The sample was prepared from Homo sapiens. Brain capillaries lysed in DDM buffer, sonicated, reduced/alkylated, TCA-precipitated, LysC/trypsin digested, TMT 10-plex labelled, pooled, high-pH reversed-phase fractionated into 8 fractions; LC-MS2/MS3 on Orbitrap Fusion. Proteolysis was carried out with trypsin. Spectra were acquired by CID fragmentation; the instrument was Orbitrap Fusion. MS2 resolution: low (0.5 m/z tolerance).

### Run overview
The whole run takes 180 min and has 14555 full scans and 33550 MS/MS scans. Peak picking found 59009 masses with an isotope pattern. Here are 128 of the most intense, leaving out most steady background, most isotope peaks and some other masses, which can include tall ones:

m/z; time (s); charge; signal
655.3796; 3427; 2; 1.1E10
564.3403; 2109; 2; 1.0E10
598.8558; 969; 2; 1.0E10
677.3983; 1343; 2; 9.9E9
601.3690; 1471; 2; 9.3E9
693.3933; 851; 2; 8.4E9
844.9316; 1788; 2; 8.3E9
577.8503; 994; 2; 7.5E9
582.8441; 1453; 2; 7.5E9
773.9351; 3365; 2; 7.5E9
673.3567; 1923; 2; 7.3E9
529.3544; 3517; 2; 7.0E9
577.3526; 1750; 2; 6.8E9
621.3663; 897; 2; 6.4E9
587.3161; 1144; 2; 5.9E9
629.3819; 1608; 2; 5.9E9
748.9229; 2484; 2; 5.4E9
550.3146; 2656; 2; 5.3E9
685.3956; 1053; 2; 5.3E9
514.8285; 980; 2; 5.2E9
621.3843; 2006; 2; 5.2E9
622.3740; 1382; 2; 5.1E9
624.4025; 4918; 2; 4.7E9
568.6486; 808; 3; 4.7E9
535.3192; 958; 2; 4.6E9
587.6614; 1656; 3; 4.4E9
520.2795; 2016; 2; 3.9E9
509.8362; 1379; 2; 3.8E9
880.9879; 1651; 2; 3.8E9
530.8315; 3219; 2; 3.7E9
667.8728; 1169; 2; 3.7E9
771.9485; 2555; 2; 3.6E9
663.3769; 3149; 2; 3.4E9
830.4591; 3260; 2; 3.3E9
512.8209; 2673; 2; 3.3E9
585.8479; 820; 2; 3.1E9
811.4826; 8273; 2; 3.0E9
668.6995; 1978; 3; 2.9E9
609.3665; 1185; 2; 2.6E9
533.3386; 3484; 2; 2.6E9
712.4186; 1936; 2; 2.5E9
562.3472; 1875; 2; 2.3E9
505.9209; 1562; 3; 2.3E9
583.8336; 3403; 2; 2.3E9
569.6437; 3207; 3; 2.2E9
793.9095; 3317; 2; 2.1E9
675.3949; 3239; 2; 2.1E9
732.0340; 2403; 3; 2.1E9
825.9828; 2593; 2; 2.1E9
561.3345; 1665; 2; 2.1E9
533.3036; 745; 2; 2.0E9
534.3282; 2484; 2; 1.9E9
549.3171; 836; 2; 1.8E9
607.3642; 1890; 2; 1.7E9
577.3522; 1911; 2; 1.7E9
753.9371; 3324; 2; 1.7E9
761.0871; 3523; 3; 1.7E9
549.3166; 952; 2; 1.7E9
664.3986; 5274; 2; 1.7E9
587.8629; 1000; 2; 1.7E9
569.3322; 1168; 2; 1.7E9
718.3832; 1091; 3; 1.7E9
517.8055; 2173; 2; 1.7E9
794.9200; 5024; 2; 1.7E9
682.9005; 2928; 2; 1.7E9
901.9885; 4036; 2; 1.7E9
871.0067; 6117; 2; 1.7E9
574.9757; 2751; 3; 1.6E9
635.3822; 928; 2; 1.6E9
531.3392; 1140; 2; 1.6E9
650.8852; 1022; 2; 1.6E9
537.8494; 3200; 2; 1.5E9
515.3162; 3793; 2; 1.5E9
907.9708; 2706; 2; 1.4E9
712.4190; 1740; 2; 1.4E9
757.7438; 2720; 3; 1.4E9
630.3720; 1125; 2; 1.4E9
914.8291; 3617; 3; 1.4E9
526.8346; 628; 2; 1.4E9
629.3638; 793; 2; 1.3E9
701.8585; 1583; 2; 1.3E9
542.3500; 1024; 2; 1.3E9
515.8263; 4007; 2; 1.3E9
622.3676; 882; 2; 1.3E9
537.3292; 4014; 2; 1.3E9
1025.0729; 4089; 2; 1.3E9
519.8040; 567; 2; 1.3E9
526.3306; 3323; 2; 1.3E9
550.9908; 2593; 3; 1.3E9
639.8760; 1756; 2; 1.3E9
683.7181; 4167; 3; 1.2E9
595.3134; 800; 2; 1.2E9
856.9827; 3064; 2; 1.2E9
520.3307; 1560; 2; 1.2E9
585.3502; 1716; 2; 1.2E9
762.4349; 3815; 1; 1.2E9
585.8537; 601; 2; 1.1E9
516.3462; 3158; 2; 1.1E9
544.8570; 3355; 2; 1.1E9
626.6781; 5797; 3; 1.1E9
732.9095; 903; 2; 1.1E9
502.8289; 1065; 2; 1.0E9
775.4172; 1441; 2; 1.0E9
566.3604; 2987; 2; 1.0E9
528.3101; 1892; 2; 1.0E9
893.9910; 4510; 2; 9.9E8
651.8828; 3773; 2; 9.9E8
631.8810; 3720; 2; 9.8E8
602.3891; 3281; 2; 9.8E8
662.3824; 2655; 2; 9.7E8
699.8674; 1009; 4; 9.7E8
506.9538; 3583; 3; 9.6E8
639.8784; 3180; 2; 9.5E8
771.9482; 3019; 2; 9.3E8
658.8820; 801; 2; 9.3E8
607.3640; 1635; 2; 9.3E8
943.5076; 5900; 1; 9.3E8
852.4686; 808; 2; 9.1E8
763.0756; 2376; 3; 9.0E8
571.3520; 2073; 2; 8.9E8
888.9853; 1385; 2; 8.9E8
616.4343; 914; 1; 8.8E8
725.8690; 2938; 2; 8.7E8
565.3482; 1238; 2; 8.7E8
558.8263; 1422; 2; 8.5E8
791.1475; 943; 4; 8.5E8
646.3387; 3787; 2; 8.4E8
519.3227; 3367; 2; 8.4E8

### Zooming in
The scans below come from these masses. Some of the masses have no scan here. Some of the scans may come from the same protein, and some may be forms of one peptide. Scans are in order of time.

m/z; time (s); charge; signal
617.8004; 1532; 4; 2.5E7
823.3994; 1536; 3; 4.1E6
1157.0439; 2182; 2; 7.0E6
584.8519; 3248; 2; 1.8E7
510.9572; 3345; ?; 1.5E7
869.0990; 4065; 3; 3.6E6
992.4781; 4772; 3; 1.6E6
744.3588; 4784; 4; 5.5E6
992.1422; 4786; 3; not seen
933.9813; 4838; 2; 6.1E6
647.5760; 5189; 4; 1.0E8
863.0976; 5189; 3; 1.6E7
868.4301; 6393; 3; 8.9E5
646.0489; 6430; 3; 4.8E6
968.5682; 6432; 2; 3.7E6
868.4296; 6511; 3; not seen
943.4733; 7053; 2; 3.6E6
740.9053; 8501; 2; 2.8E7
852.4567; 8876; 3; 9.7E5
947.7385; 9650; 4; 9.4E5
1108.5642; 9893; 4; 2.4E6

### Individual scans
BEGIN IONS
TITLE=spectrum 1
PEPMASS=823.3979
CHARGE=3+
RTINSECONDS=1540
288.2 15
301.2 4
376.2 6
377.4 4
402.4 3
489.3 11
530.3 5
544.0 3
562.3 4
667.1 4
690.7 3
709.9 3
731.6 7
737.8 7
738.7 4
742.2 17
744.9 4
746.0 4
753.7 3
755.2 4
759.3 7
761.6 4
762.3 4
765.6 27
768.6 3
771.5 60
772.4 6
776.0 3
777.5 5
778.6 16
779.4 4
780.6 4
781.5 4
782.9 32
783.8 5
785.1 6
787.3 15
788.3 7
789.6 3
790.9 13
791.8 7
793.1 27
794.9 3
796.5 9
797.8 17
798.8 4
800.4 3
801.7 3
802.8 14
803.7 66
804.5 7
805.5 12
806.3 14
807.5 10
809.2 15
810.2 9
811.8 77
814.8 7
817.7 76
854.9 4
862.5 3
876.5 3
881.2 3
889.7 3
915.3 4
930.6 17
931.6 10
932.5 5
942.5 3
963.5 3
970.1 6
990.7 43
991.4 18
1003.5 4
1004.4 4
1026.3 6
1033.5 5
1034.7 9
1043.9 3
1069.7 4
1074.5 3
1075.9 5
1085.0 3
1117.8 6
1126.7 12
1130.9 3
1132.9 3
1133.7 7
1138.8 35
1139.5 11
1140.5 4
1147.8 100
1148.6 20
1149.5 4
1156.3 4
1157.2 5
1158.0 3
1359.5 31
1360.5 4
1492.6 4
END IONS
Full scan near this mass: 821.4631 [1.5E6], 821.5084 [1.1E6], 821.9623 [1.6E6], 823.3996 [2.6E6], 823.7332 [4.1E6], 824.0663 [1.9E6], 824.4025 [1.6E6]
Sequence: (tmt)-ATATSC(cam)RPC(cam)PC(cam)PYIDASRR (confident, 98%)
Source protein: Basement membrane-specific heparan sulfate proteoglycan core protein (HSPG2, P98160)
Identified fragments:
b18++	1147.8
precursor-H2O+++	817.7
b15++	990.7
b18-H2O++	1138.8
b18+++	765.6
y4	489.3
b17++	1069.7
b1	301.2
b12++	794.9
y7-H2O	862.5
b13++	876.5
b8	1074.5
b2	402.4

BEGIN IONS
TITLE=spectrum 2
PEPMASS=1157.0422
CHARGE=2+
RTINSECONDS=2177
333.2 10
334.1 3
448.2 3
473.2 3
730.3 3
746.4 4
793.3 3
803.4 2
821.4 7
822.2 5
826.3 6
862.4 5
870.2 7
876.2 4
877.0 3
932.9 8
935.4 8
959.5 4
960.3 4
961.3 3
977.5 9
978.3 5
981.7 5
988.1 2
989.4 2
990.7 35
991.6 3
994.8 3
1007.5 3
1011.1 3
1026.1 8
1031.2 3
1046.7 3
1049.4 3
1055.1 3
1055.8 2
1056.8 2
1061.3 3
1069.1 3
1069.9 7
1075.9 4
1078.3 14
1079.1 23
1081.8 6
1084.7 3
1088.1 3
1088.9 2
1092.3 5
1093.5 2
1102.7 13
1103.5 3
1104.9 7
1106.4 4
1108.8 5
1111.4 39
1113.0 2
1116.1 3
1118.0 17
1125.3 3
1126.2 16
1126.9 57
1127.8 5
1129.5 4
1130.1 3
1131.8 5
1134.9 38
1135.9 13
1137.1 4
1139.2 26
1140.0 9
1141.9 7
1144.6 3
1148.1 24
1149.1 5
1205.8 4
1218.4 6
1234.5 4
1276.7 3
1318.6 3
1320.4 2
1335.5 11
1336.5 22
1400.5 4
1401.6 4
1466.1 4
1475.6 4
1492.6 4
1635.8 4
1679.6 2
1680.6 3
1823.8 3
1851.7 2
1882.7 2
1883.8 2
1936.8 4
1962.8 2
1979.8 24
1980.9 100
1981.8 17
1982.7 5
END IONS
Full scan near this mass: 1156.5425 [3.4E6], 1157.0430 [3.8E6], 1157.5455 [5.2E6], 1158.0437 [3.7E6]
Sequence: (tmt)-ATATSC(cam)RPC(cam)PC(cam)PYIDASR as its M+1 isotope (probable, 90%)
Source protein: Basement membrane-specific heparan sulfate proteoglycan core protein (HSPG2, P98160)
Identified fragments:
b15++	990.7
b15	1979.8
y9	1078.3
y11	1335.5
y3	333.2
b7	977.5
b16++	1026.1
y13++	826.3
b7 isotope	978.3
b7-NH3	960.3
b7-H2O	959.5
b9	1234.5
y11-NH3	1318.6
b3	473.2
y4	448.2
y9-NH3	1061.3
a6	793.3
b7-NH3 isotope	961.3
b15-NH3	1962.8

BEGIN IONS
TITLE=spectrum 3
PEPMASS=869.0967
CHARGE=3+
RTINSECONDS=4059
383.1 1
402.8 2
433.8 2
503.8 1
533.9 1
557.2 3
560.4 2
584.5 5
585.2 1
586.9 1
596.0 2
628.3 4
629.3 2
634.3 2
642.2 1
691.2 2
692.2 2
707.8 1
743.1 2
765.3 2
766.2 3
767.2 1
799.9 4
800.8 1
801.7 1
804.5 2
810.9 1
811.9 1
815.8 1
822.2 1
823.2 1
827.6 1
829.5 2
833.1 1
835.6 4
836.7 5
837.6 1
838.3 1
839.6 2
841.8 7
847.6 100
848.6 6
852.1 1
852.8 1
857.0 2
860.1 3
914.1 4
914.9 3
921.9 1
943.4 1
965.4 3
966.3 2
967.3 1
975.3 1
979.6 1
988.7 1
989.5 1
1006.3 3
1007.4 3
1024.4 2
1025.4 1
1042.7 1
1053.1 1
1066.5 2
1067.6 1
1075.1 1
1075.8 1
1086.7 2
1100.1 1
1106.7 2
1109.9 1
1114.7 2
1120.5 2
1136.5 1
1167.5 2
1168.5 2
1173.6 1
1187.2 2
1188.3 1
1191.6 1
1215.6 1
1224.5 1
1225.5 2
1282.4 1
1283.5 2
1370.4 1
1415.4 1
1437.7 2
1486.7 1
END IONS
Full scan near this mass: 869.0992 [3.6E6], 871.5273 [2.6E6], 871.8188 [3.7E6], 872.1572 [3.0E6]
Sequence: (tmt)-M(ox)ASVGLSDIAMDTTVTHATSHGR as its M+2 isotope (confident, 99%)
Source protein: Basement membrane-specific heparan sulfate proteoglycan core protein (HSPG2, P98160)
Identified fragments:
y16-H2O++	847.6
y11++	584.5
y6	628.3
y9	965.4
b8	1006.3
y5	557.2
b18++	1024.4
y16++	857.0
y7	765.3
y9 isotope	966.3
y6 isotope	629.3

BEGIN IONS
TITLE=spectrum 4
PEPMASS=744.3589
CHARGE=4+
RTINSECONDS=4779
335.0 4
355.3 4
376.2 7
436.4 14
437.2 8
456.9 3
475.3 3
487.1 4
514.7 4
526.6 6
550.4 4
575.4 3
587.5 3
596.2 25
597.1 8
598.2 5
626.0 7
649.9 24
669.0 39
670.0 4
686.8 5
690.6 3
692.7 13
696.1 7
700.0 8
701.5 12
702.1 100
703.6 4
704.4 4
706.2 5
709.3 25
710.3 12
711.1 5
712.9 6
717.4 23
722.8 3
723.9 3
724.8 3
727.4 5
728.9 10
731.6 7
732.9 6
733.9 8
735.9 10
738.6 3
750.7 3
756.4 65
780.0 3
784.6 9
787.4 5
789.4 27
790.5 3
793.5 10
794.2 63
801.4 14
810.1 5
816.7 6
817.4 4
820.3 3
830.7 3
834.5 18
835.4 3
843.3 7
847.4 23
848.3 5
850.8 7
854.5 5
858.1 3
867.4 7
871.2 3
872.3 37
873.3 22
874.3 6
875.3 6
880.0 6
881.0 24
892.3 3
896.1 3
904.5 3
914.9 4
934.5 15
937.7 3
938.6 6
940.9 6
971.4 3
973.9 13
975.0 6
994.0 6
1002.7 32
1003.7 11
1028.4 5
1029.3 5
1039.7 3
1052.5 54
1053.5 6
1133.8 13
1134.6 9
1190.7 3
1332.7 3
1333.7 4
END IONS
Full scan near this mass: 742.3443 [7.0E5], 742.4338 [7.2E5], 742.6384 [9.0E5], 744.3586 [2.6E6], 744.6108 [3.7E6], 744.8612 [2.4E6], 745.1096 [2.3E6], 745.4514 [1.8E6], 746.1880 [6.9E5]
Sequence: (tmt)-HQGSELHFPSVQPSDAGVYIC(cam)TC(cam)R (confident, 99%)
Source protein: Basement membrane-specific heparan sulfate proteoglycan core protein (HSPG2, P98160)
Identified fragments:
b18+++	702.1
b19+++	756.4
b20+++	794.2
b18++	1052.5
b17+++	669.0
y6	872.3
b17++	1002.7
b12++	789.4
y5	709.3
y4	596.2
b14++ or b22+++	881.0
b16+++	649.9
y6 isotope	873.3
b23+++	934.5
b19++	1133.8
b16++	973.9
y5 isotope	710.3
y4 isotope	597.1
y12++	700.0
y8	1028.4
y2	335.0
y7	971.4

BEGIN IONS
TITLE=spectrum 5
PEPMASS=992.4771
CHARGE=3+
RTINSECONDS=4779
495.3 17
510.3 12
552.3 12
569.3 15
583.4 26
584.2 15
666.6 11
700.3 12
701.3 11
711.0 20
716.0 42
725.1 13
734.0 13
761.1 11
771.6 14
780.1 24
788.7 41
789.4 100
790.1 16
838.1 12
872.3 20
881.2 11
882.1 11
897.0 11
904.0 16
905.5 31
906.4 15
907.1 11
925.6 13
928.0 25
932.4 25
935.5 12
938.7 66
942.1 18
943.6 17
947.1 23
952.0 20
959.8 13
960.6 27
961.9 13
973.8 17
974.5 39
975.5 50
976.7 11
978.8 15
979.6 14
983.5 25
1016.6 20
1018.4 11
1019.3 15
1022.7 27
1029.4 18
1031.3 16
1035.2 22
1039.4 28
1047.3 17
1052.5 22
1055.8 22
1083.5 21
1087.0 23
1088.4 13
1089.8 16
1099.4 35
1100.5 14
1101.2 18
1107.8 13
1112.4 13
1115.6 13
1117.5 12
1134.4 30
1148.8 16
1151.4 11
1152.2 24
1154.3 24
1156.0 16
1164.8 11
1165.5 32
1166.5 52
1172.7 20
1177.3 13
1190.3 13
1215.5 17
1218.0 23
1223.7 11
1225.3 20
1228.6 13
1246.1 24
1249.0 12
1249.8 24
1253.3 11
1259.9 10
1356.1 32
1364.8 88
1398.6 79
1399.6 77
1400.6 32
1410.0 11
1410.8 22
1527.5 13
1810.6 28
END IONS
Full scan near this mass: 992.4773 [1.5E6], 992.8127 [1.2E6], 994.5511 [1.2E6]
Sequence: (tmt)-HQGSELHFPSVQPSDAGVYIC(cam)TC(cam)R as its M+1 isotope (likely, 75%) / other (unlikely, 25%)
Source protein: Basement membrane-specific heparan sulfate proteoglycan core protein (HSPG2, P98160), if the peptide is right
Identified fragments:
y12	1398.6
y12 isotope	1399.6
b15++	938.7
b12++	788.7
y9	1099.4
b8	1165.5
y16++	905.5
b8++	583.4
y6	872.3
y18++	1047.3
b2	495.3
y17++	978.8
y9 isotope	1100.5
b11++	725.1
b20++	1190.3
b3	552.3
b7	1018.4

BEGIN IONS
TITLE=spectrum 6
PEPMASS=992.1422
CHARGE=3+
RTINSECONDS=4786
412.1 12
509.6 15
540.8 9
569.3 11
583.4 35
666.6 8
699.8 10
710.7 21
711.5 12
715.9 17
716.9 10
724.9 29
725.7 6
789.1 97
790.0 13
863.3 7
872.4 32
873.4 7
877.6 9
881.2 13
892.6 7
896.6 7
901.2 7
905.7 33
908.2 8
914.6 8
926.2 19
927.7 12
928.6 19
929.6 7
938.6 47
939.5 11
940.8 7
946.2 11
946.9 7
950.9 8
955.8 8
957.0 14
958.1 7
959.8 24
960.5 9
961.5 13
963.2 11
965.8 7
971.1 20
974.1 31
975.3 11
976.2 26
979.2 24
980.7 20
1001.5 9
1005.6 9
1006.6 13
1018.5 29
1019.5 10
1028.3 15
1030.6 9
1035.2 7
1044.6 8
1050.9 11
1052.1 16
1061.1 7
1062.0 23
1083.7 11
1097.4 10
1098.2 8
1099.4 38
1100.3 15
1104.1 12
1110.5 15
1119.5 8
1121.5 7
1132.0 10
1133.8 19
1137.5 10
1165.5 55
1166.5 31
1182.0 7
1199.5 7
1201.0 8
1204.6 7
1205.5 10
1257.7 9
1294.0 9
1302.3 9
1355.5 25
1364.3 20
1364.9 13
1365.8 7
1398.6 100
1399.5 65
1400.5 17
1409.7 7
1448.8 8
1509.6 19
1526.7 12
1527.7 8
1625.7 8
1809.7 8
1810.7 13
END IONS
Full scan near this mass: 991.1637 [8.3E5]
The same neutral mass as scan 4, in a different charge state and at about the same time. The peaks in common include scan 4's b12++, b16++, b18++, b19++, y6, y8 and y12++.
Sequence: (tmt)-HQGSELHFPSVQPSDAGVYIC(cam)TC(cam)R (confident, 99%)
Source protein: Basement membrane-specific heparan sulfate proteoglycan core protein (HSPG2, P98160)
Identified fragments:
y12	1398.6
b12++	789.1
y12 isotope	1399.5
b8	1165.5
b15++	938.6
y9	1099.4
b8++	583.4
y16++	905.7
y6	872.4
b16++	974.1
b8 isotope	1166.5
b11++	724.9
b7	1018.5
y17++	979.2
b19++	1133.8
b18++	1052.1
y9 isotope	1100.3
b7++	509.6
y8	1028.3
b14++ or b6	881.2
y19++	1104.1
y13	1526.7
b7 isotope	1019.5
y12++	699.8
a8	1137.5
b7-NH3	1001.5
y16	1809.7
y14	1625.7
y13 isotope	1527.7
b11	1448.8
b6-H2O	863.3
y6 isotope	873.4
y16-H2O++	896.6

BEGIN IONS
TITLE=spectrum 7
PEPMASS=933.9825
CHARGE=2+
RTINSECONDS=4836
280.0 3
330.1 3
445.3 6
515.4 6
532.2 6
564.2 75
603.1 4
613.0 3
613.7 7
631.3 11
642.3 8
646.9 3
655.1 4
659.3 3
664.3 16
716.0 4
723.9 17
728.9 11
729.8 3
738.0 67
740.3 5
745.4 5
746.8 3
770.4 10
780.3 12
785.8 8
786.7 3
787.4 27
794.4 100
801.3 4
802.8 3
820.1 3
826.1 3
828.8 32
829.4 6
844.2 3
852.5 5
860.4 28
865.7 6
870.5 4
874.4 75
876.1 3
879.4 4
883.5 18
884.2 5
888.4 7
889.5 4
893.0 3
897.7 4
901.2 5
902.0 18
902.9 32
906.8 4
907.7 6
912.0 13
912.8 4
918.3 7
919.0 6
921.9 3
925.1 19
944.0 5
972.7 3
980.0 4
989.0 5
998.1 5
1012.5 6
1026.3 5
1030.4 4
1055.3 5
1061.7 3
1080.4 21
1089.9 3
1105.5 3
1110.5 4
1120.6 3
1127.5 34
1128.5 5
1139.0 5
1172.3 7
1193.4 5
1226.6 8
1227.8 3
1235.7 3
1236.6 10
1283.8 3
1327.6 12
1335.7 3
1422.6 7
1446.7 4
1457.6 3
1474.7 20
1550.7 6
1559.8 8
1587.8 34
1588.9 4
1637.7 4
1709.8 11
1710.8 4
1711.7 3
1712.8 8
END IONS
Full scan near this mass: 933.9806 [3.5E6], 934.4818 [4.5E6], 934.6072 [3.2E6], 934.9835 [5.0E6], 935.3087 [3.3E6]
Sequence: (tmt)-SQSVRPGADVTFIC(cam)T (confident, 99%)
Source protein: Basement membrane-specific heparan sulfate proteoglycan core protein (HSPG2, P98160)
Identified fragments:
b13++	794.4
b14++	874.4
b9++	564.2
b12++	738.0
b13	1587.8
b9	1127.5
b5	787.4
y10	1080.4
b12	1474.7
precursor-H2O++	925.1
b11++	664.3
b11	1327.6
b4	631.3
b12-H2O++	728.9
y11	1236.6
b5-NH3	770.4
b10	1226.6
a13	1559.8
y13	1422.6
y14	1550.7
b2	445.3
b3	532.2
b8	1012.5
y6	740.3
b9 isotope	1128.5
a12	1446.7
b9-NH3	1110.5
b13 isotope	1588.9
y2	280.0
y12	1335.7
b12-NH3	1457.6

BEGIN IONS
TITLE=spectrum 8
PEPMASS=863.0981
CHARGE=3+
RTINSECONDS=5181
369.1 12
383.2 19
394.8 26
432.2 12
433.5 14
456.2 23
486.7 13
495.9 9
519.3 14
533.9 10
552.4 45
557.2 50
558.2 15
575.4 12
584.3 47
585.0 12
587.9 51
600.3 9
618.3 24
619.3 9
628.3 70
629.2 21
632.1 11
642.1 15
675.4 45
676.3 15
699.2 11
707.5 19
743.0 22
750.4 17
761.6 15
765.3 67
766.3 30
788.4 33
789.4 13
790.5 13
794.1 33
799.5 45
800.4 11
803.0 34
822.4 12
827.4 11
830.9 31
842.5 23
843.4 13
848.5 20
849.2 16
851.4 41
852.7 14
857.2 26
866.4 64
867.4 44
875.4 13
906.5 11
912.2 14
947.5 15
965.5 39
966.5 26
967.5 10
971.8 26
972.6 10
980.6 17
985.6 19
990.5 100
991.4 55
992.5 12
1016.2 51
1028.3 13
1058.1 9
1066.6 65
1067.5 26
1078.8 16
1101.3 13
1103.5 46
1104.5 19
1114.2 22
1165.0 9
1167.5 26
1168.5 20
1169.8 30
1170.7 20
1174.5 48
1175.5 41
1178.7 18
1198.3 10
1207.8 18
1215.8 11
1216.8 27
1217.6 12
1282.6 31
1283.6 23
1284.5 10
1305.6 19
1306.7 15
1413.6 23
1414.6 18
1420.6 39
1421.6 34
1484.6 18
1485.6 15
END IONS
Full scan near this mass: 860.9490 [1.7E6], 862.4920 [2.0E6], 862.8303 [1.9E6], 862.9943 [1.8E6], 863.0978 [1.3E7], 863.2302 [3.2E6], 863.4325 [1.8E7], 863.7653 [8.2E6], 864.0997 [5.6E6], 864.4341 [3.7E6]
Sequence: (tmt)-MASVGLSDIAMDTTVTHATSHGR (confident, 99%)
Source protein: Basement membrane-specific heparan sulfate proteoglycan core protein (HSPG2, P98160)
Identified fragments:
b8	990.5
y6	628.3
y7	765.3
y10 or b19++	1066.6
y8	866.4
b8 isotope	991.4
b18++	1016.2
y5	557.2
b10	1174.5
y11++	584.3
b9	1103.5
y15++	799.5
b5	675.4
y8 isotope	867.4
b10 isotope	1175.5
y9	965.5
b12	1420.6
b12 isotope	1421.6
b14-H2O++	803.0
b6	788.4
y12	1282.6
y7 isotope	766.3
y11	1167.5
y9 isotope	966.5
b4	618.3
y12 isotope	1283.6
y4	456.2
y13	1413.6
y14++ or y22+++	743.0
y22++	1114.2
y6 isotope	629.2
y11 isotope	1168.5
y13++	707.5
b11	1305.6
y19++	985.6
b9 isotope	1104.5
y14	1484.6
b21++	1178.7
y13 isotope	1414.6
b17++	980.6
y21++	1078.8
b5 isotope	676.3
y9-H2O	947.5
y12++	642.1
b13++	761.6
y14 isotope	1485.6
b11 isotope	1306.7
y5 isotope	558.2
b3	519.3
b7	875.4
b6 isotope	789.4
y3	369.1
b2	432.2
b4 isotope	619.3
b4-H2O	600.3

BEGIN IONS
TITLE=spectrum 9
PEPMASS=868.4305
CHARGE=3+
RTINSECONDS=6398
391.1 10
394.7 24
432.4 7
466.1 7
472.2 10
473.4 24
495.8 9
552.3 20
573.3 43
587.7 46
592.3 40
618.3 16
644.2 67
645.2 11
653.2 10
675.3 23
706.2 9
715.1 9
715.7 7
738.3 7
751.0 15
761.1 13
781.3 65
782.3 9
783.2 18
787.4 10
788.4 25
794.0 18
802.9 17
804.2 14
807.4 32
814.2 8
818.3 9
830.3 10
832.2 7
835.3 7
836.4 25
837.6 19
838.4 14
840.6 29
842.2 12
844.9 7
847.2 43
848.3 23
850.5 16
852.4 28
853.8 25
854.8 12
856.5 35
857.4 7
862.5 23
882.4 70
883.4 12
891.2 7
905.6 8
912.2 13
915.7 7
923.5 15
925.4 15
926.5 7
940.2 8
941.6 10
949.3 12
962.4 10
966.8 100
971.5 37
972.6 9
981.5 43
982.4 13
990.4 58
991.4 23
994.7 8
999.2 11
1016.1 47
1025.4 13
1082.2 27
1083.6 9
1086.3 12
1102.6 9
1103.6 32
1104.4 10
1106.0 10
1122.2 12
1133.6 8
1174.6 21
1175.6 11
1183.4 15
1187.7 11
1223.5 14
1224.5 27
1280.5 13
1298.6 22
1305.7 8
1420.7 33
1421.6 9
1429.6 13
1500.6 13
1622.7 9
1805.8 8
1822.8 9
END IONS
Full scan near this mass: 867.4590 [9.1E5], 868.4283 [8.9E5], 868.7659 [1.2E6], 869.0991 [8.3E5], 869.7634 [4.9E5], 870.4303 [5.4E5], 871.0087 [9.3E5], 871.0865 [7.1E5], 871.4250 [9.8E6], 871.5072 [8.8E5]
Compared with scan 8, the neutral mass is about 16.00 Da heavier. Recurring here: that scan's b5, b6, b8, b9, b10, b11, b12 and b18++. Shifted by that mass: that scan's y4 to 472.2, y5 to 573.3, y6 to 644.2, y7 to 781.3, y8 to 882.4.
Sequence: (tmt)-MASVGLSDIAMDTTVTHATSH(ox)GR (confident, 99%)
Source protein: Basement membrane-specific heparan sulfate proteoglycan core protein (HSPG2, P98160)
Identified fragments:
y8	882.4
y6	644.2
y7	781.3
b8	990.4
b18++	1016.1
y5	573.3
y9	981.5
y11++	592.3
b17-H2O++	971.5
b12	1420.7
b9	1103.6
y15++	807.4
b15-H2O++	852.4
b6	788.4
b5	675.3
precursor-H2O+++	862.5
b8 isotope	991.4
y12	1298.6
b10	1174.6
b14-H2O++	802.9
b4	618.3
y11	1183.4
y14++	751.0
y12-H2O	1280.5
y13	1429.6
b16++	912.2
y9 isotope	982.4
y14	1500.6
y8 isotope	883.4
y22++	1122.2
y6 isotope	645.2
b10 isotope	1175.6
y4	472.2
b11++	653.2
b9 isotope	1104.4
b14	1622.7
b16	1822.8
b12 isotope	1421.6
y7 isotope	782.3
b11	1305.7
y13++	715.7

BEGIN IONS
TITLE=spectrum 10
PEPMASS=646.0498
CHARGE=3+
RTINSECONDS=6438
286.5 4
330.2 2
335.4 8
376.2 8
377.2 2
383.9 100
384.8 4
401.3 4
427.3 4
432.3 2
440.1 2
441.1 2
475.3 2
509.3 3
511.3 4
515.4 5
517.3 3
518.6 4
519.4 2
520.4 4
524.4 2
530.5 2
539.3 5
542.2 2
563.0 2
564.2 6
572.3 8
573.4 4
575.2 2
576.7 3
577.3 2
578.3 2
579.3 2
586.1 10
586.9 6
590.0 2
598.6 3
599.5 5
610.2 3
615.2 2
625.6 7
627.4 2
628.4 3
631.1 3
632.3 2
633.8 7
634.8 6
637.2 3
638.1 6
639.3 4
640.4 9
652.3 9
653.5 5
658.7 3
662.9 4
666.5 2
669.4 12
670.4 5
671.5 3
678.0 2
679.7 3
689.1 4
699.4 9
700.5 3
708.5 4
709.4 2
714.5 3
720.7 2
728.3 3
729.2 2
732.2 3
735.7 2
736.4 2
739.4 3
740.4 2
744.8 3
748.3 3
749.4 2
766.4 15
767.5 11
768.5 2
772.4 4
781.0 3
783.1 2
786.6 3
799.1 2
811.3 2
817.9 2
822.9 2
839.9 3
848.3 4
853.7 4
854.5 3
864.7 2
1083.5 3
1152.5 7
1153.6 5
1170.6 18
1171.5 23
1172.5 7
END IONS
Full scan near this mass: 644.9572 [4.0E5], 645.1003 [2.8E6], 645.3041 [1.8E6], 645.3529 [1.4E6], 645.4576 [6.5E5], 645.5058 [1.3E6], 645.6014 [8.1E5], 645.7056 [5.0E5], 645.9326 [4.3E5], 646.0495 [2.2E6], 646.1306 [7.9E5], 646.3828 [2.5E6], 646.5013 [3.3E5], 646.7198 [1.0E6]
Sequence: IQVVVLSASDASPPPVK(tmt) (confident, 99%)
Source protein: Basement membrane-specific heparan sulfate proteoglycan core protein (HSPG2, P98160)
Identified fragments:
y5++	383.9
b12	1170.6
y5	766.4
y4	669.4
b12++	586.1
b6	652.3
y12++	699.4
precursor-H2O+++	640.4
y4++	335.4
y3	572.3
y1	376.2
b6 isotope	653.5
y4 isotope	670.4
b5	539.3
y3 isotope	573.4
b11	1083.5
b7	739.4
y1 isotope	377.2

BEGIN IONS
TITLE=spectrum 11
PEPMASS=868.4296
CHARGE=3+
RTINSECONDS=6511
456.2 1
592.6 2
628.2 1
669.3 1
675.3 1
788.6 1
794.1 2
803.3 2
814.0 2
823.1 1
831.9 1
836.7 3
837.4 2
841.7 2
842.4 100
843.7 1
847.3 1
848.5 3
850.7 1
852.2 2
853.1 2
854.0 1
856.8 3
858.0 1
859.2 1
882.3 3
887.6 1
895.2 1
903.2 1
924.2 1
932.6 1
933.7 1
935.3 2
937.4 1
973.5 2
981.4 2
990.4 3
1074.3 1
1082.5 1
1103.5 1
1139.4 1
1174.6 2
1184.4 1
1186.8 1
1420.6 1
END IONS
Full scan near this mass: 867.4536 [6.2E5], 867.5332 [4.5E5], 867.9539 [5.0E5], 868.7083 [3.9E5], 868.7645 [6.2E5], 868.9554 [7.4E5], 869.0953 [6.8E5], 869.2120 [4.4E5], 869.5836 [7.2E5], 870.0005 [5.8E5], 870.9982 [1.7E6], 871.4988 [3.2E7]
Sequence: (tmt)-MASVGLSDIAM(ox)DTTVTHATSHGR (likely, 65%) / (tmt)-MASVGLSDIAMDTTVTH(ox)ATSHGR (unlikely, 20%)
Same sequence; the site is what is uncertain.
Source protein: Basement membrane-specific heparan sulfate proteoglycan core protein (HSPG2, P98160)
Identified fragments under the best match:
y8-H2O	848.5
b8	990.4

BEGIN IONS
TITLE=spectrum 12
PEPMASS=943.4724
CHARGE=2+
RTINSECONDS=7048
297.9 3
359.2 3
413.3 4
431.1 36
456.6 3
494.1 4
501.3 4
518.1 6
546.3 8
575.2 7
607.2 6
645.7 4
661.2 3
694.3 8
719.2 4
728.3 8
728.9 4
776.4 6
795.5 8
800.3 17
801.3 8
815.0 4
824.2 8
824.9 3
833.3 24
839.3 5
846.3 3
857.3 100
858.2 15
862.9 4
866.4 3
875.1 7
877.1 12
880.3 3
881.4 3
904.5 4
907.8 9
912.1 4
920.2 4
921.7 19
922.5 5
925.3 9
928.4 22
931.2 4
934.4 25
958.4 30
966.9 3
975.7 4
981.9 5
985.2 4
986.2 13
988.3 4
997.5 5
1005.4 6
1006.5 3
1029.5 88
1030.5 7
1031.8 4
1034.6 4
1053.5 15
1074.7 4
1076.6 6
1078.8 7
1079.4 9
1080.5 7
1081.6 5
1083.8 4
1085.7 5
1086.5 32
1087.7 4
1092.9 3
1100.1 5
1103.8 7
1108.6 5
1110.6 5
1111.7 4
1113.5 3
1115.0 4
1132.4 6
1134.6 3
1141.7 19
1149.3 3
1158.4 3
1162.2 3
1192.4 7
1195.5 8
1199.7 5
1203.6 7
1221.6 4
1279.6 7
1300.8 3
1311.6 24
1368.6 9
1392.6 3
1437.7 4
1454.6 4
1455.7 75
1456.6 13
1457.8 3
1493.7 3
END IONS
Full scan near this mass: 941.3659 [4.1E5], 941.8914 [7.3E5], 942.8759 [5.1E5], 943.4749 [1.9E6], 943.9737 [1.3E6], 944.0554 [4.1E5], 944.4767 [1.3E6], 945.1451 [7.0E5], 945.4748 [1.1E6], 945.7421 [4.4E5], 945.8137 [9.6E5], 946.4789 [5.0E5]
Sequence: (tmt)-YTLSYTAGPQGSPLSD (confident, 99%)
Source protein: Basement membrane-specific heparan sulfate proteoglycan core protein (HSPG2, P98160)
Identified fragments:
y9 or b5	857.3
y11 or b7	1029.5
b12	1455.7
y4	431.1
b8	1086.5
b6	958.4
precursor-H2O++	934.4
b10	1311.6
y10	928.4
y8	800.3
b12 isotope	1456.6
b11	1368.6
y8 isotope	801.3
b4	694.3
y6	575.2
y5	518.1
b3	607.2
b12-H2O	1437.7
b8 isotope	1087.7
y15	1493.7
y14	1392.6

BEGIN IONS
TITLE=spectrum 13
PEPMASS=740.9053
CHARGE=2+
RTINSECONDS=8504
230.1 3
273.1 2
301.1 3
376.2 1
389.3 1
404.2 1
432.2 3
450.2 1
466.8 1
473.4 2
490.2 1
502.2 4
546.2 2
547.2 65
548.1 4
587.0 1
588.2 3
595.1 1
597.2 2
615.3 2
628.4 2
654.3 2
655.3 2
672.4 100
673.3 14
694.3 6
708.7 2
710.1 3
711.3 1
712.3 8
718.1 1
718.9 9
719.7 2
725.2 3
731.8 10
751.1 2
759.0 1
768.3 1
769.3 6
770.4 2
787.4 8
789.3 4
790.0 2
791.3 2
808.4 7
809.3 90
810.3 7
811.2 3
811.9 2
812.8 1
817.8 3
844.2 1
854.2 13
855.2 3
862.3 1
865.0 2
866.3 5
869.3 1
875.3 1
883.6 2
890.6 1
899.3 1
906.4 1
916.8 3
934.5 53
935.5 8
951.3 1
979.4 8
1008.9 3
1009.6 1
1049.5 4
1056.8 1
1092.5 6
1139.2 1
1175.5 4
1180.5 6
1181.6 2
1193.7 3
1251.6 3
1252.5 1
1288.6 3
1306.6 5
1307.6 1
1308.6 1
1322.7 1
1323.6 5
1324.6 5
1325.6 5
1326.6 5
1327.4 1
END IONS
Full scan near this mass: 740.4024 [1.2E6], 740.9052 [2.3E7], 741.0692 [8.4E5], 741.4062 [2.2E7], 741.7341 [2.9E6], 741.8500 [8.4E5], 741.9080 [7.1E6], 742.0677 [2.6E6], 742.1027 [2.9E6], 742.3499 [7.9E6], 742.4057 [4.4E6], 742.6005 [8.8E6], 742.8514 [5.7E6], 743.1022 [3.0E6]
Sequence: (tmt)-AMDFN(deam)GILTIR (confident, 98%)
Source protein: Basement membrane-specific heparan sulfate proteoglycan core protein (HSPG2, P98160)
Identified fragments:
y6	672.4
b5	809.3
b3	547.2
y8	934.5
y6 isotope	673.3
precursor-H2O++	731.8
y8 isotope	935.5
y7	787.4
b7	979.4
b5 isotope	810.3
y7-H2O	769.3
b8	1092.5
b4	694.3
y10	1180.5
b6	866.3
b10	1306.6
b9-H2O	1175.5
y9	1049.5
y4	502.2
b3 isotope	548.1
b2	432.2
b1	301.1
b10-H2O	1288.6
b9	1193.7
y10 isotope	1181.6
b10 isotope	1307.6

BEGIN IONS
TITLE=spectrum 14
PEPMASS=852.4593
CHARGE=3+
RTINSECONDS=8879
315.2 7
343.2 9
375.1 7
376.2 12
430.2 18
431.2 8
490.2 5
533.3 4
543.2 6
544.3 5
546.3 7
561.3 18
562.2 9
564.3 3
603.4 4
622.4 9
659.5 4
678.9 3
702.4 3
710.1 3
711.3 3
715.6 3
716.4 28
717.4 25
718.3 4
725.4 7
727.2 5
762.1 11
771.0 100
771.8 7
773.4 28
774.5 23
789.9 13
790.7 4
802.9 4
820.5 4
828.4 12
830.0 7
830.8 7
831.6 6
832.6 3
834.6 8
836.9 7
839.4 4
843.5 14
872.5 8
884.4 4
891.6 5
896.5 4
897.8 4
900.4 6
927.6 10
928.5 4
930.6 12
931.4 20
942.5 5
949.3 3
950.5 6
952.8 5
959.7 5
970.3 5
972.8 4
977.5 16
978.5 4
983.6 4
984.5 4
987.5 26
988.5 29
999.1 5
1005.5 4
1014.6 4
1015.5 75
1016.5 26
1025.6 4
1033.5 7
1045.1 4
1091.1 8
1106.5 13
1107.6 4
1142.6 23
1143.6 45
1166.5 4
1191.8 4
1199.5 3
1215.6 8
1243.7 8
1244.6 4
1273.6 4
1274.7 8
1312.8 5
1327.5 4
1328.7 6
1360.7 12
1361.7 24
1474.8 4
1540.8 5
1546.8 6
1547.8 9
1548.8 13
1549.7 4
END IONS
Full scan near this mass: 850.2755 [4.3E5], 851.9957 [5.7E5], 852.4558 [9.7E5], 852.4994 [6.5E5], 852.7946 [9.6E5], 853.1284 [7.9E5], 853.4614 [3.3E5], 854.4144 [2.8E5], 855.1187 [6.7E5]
Sequence: (tmt)-STQLQIDPSLHEFQLVDLSR (confident, 99%)
Source protein: Basement membrane-specific heparan sulfate proteoglycan core protein (HSPG2, P98160)
Identified fragments:
y13++	771.0
b7	1015.5
b11-H2O++	716.4
a7	987.5
b7 isotope	1016.5
y8	977.5
y9	1106.5
b12++	789.9
y14++	828.4
y13-H2O++	762.1
b14++	927.6
y10++	622.4
b17++	1091.1
y10	1243.7
a6	872.5
y3	375.1
b3	546.3
b16++	1033.5
b11++	725.4
b6	900.4
y4	490.2
b10	1312.8
y13	1540.8
b4	659.5
y8 isotope	978.5
y10 isotope	1244.6
y9 isotope	1107.6
y17++	1005.5
y11++	678.9
y6	702.4
b9	1199.5

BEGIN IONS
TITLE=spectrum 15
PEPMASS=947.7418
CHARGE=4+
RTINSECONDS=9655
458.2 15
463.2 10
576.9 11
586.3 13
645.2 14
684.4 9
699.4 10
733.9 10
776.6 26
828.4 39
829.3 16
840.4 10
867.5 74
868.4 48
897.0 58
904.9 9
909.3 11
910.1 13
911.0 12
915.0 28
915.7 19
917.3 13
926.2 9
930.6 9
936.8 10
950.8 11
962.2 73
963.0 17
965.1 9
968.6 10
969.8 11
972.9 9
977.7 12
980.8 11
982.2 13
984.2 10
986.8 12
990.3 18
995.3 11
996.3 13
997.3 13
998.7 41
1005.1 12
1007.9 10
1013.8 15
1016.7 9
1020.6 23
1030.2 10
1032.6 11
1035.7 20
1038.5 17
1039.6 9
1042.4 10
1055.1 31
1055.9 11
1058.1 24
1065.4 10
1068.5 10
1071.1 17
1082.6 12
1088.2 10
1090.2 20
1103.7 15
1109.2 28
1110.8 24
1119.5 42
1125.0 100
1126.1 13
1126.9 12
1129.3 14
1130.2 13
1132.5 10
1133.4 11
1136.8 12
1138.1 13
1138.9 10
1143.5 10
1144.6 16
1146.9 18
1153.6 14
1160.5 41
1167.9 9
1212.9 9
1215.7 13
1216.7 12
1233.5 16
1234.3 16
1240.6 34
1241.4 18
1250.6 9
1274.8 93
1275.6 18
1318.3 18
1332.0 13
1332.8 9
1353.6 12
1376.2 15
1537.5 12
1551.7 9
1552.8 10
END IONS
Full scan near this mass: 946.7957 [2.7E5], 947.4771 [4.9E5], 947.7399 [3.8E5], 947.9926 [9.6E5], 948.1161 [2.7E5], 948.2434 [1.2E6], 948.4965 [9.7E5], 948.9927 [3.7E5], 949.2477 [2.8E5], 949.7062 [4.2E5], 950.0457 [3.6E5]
Sequence: (tmt)-TAGPQGSPLSDPDVQITGNNIMLVASQPALQGPER (probable, 90%)
Source protein: Basement membrane-specific heparan sulfate proteoglycan core protein (HSPG2, P98160)
Identified fragments:
y24++	1274.8
y8	867.5
b16++	897.0
y8 isotope	868.4
y21++	1119.5
y19++	998.7
b7	828.4
b11	1240.6
y20++	1055.1
b20++	1090.2
b11 isotope	1241.4
b21++	1146.9
b24++	1318.3
b9	1038.5
b7 isotope	829.3
y4	458.2
y11	1153.6
y5	586.3
y10	1082.6
y6	699.4
y30++	1552.8
b5	684.4
b9 isotope	1039.6
b14	1551.7

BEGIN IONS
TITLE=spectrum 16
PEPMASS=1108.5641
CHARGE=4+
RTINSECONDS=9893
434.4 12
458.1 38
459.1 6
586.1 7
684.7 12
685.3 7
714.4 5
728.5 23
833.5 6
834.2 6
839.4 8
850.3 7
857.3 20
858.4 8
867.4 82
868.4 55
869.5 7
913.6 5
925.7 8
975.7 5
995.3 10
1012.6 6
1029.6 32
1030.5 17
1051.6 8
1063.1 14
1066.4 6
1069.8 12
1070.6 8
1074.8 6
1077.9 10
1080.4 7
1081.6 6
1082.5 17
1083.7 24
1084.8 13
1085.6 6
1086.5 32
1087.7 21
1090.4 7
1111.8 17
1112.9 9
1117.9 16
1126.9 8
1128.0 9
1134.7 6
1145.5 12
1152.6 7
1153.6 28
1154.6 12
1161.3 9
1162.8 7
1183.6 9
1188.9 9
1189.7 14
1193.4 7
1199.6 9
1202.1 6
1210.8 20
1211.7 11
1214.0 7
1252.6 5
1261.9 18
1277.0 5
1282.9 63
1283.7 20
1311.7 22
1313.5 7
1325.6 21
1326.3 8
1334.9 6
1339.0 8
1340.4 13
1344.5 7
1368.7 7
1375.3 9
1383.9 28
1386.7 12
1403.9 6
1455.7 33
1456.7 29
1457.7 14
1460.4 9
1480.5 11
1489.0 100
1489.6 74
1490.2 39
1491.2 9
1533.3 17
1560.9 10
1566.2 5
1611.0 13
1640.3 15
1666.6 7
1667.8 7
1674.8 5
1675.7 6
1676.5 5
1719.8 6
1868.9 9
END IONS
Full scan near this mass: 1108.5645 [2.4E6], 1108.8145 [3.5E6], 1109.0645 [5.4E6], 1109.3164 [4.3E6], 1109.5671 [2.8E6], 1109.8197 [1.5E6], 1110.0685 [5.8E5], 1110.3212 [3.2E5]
Compared with scan 15, the neutral mass is about 643.29 Da heavier. Shared peaks include that scan's y4, y8, y10 and y11. Shifted by that mass, divided by the ion's charge: scan 15's b24++ to 1640.3 (b29++ here).
Sequence: (tmt)-YTLSYTAGPQGSPLSDPDVQITGNNIM(ox)LVASQPALQGPER (probable, 90%)
Source protein: Basement membrane-specific heparan sulfate proteoglycan core protein (HSPG2, P98160)
Identified fragments:
y28++	1489.0
y8	867.4
y24++	1282.9
y8 isotope	868.4
y4	458.1
b12	1455.7
b8	1086.5
b7	1029.6
b12 isotope	1456.7
y26++	1383.9
y11	1153.6
b12++	728.5
b10	1311.7
b8 isotope	1087.7
b21++	1210.8
b5	857.3
y10	1082.5
b7 isotope	1030.5
b29++	1640.3
y20++	1063.1
y25++	1340.4
y11 isotope	1154.6
y8++	434.4
y30++	1560.9
b9	1183.6
b26++	1460.4
b5-H2O	839.4
b5 isotope	858.4
b11	1368.7
y4 isotope	459.1
b25++	1403.9
y12	1252.6

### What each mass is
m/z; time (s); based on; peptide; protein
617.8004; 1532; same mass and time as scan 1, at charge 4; (tmt)-ATATSC(cam)RPC(cam)PC(cam)PYIDASRR; HSPG2
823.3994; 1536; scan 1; (tmt)-ATATSC(cam)RPC(cam)PC(cam)PYIDASRR; HSPG2
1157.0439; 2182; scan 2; (tmt)-ATATSC(cam)RPC(cam)PC(cam)PYIDASR as its M+1 isotope; HSPG2
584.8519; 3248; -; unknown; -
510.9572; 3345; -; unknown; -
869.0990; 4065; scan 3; (tmt)-M(ox)ASVGLSDIAMDTTVTHATSHGR as its M+2 isotope; HSPG2
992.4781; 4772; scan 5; (tmt)-HQGSELHFPSVQPSDAGVYIC(cam)TC(cam)R as its M+1 isotope (uncertain); HSPG2, if the peptide is right
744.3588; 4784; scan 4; (tmt)-HQGSELHFPSVQPSDAGVYIC(cam)TC(cam)R; HSPG2
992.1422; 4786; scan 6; (tmt)-HQGSELHFPSVQPSDAGVYIC(cam)TC(cam)R; HSPG2
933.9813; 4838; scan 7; (tmt)-SQSVRPGADVTFIC(cam)T; HSPG2
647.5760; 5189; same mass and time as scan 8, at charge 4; (tmt)-MASVGLSDIAMDTTVTHATSHGR; HSPG2
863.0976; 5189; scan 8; (tmt)-MASVGLSDIAMDTTVTHATSHGR; HSPG2
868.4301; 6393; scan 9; (tmt)-MASVGLSDIAMDTTVTHATSH(ox)GR; HSPG2
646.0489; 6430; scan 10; IQVVVLSASDASPPPVK(tmt); HSPG2
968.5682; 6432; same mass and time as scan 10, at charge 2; IQVVVLSASDASPPPVK(tmt); HSPG2
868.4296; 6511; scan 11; (tmt)-MASVGLSDIAM(ox)DTTVTHATSHGR (site uncertain); HSPG2
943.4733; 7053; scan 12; (tmt)-YTLSYTAGPQGSPLSD; HSPG2
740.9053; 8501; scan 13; (tmt)-AMDFN(deam)GILTIR; HSPG2
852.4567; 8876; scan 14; (tmt)-STQLQIDPSLHEFQLVDLSR; HSPG2
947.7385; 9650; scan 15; (tmt)-TAGPQGSPLSDPDVQITGNNIMLVASQPALQGPER; HSPG2
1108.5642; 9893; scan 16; (tmt)-YTLSYTAGPQGSPLSDPDVQITGNNIM(ox)LVASQPALQGPER; HSPG2

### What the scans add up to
- Scans 1, 2, 3, 4, 6, 7, 8, 9, 10, 11, 12, 13, 14, 15 and 16: 11 peptides of Basement membrane-specific heparan sulfate proteoglycan core protein (HSPG2, P98160). These scans cover residues 568-587, 702-724, 806-824, 1417-1456, 1726-1749, 1780-1794, 1818-1828 and 2038-2054 of its 4391 residues. Scan 5 may belong here too.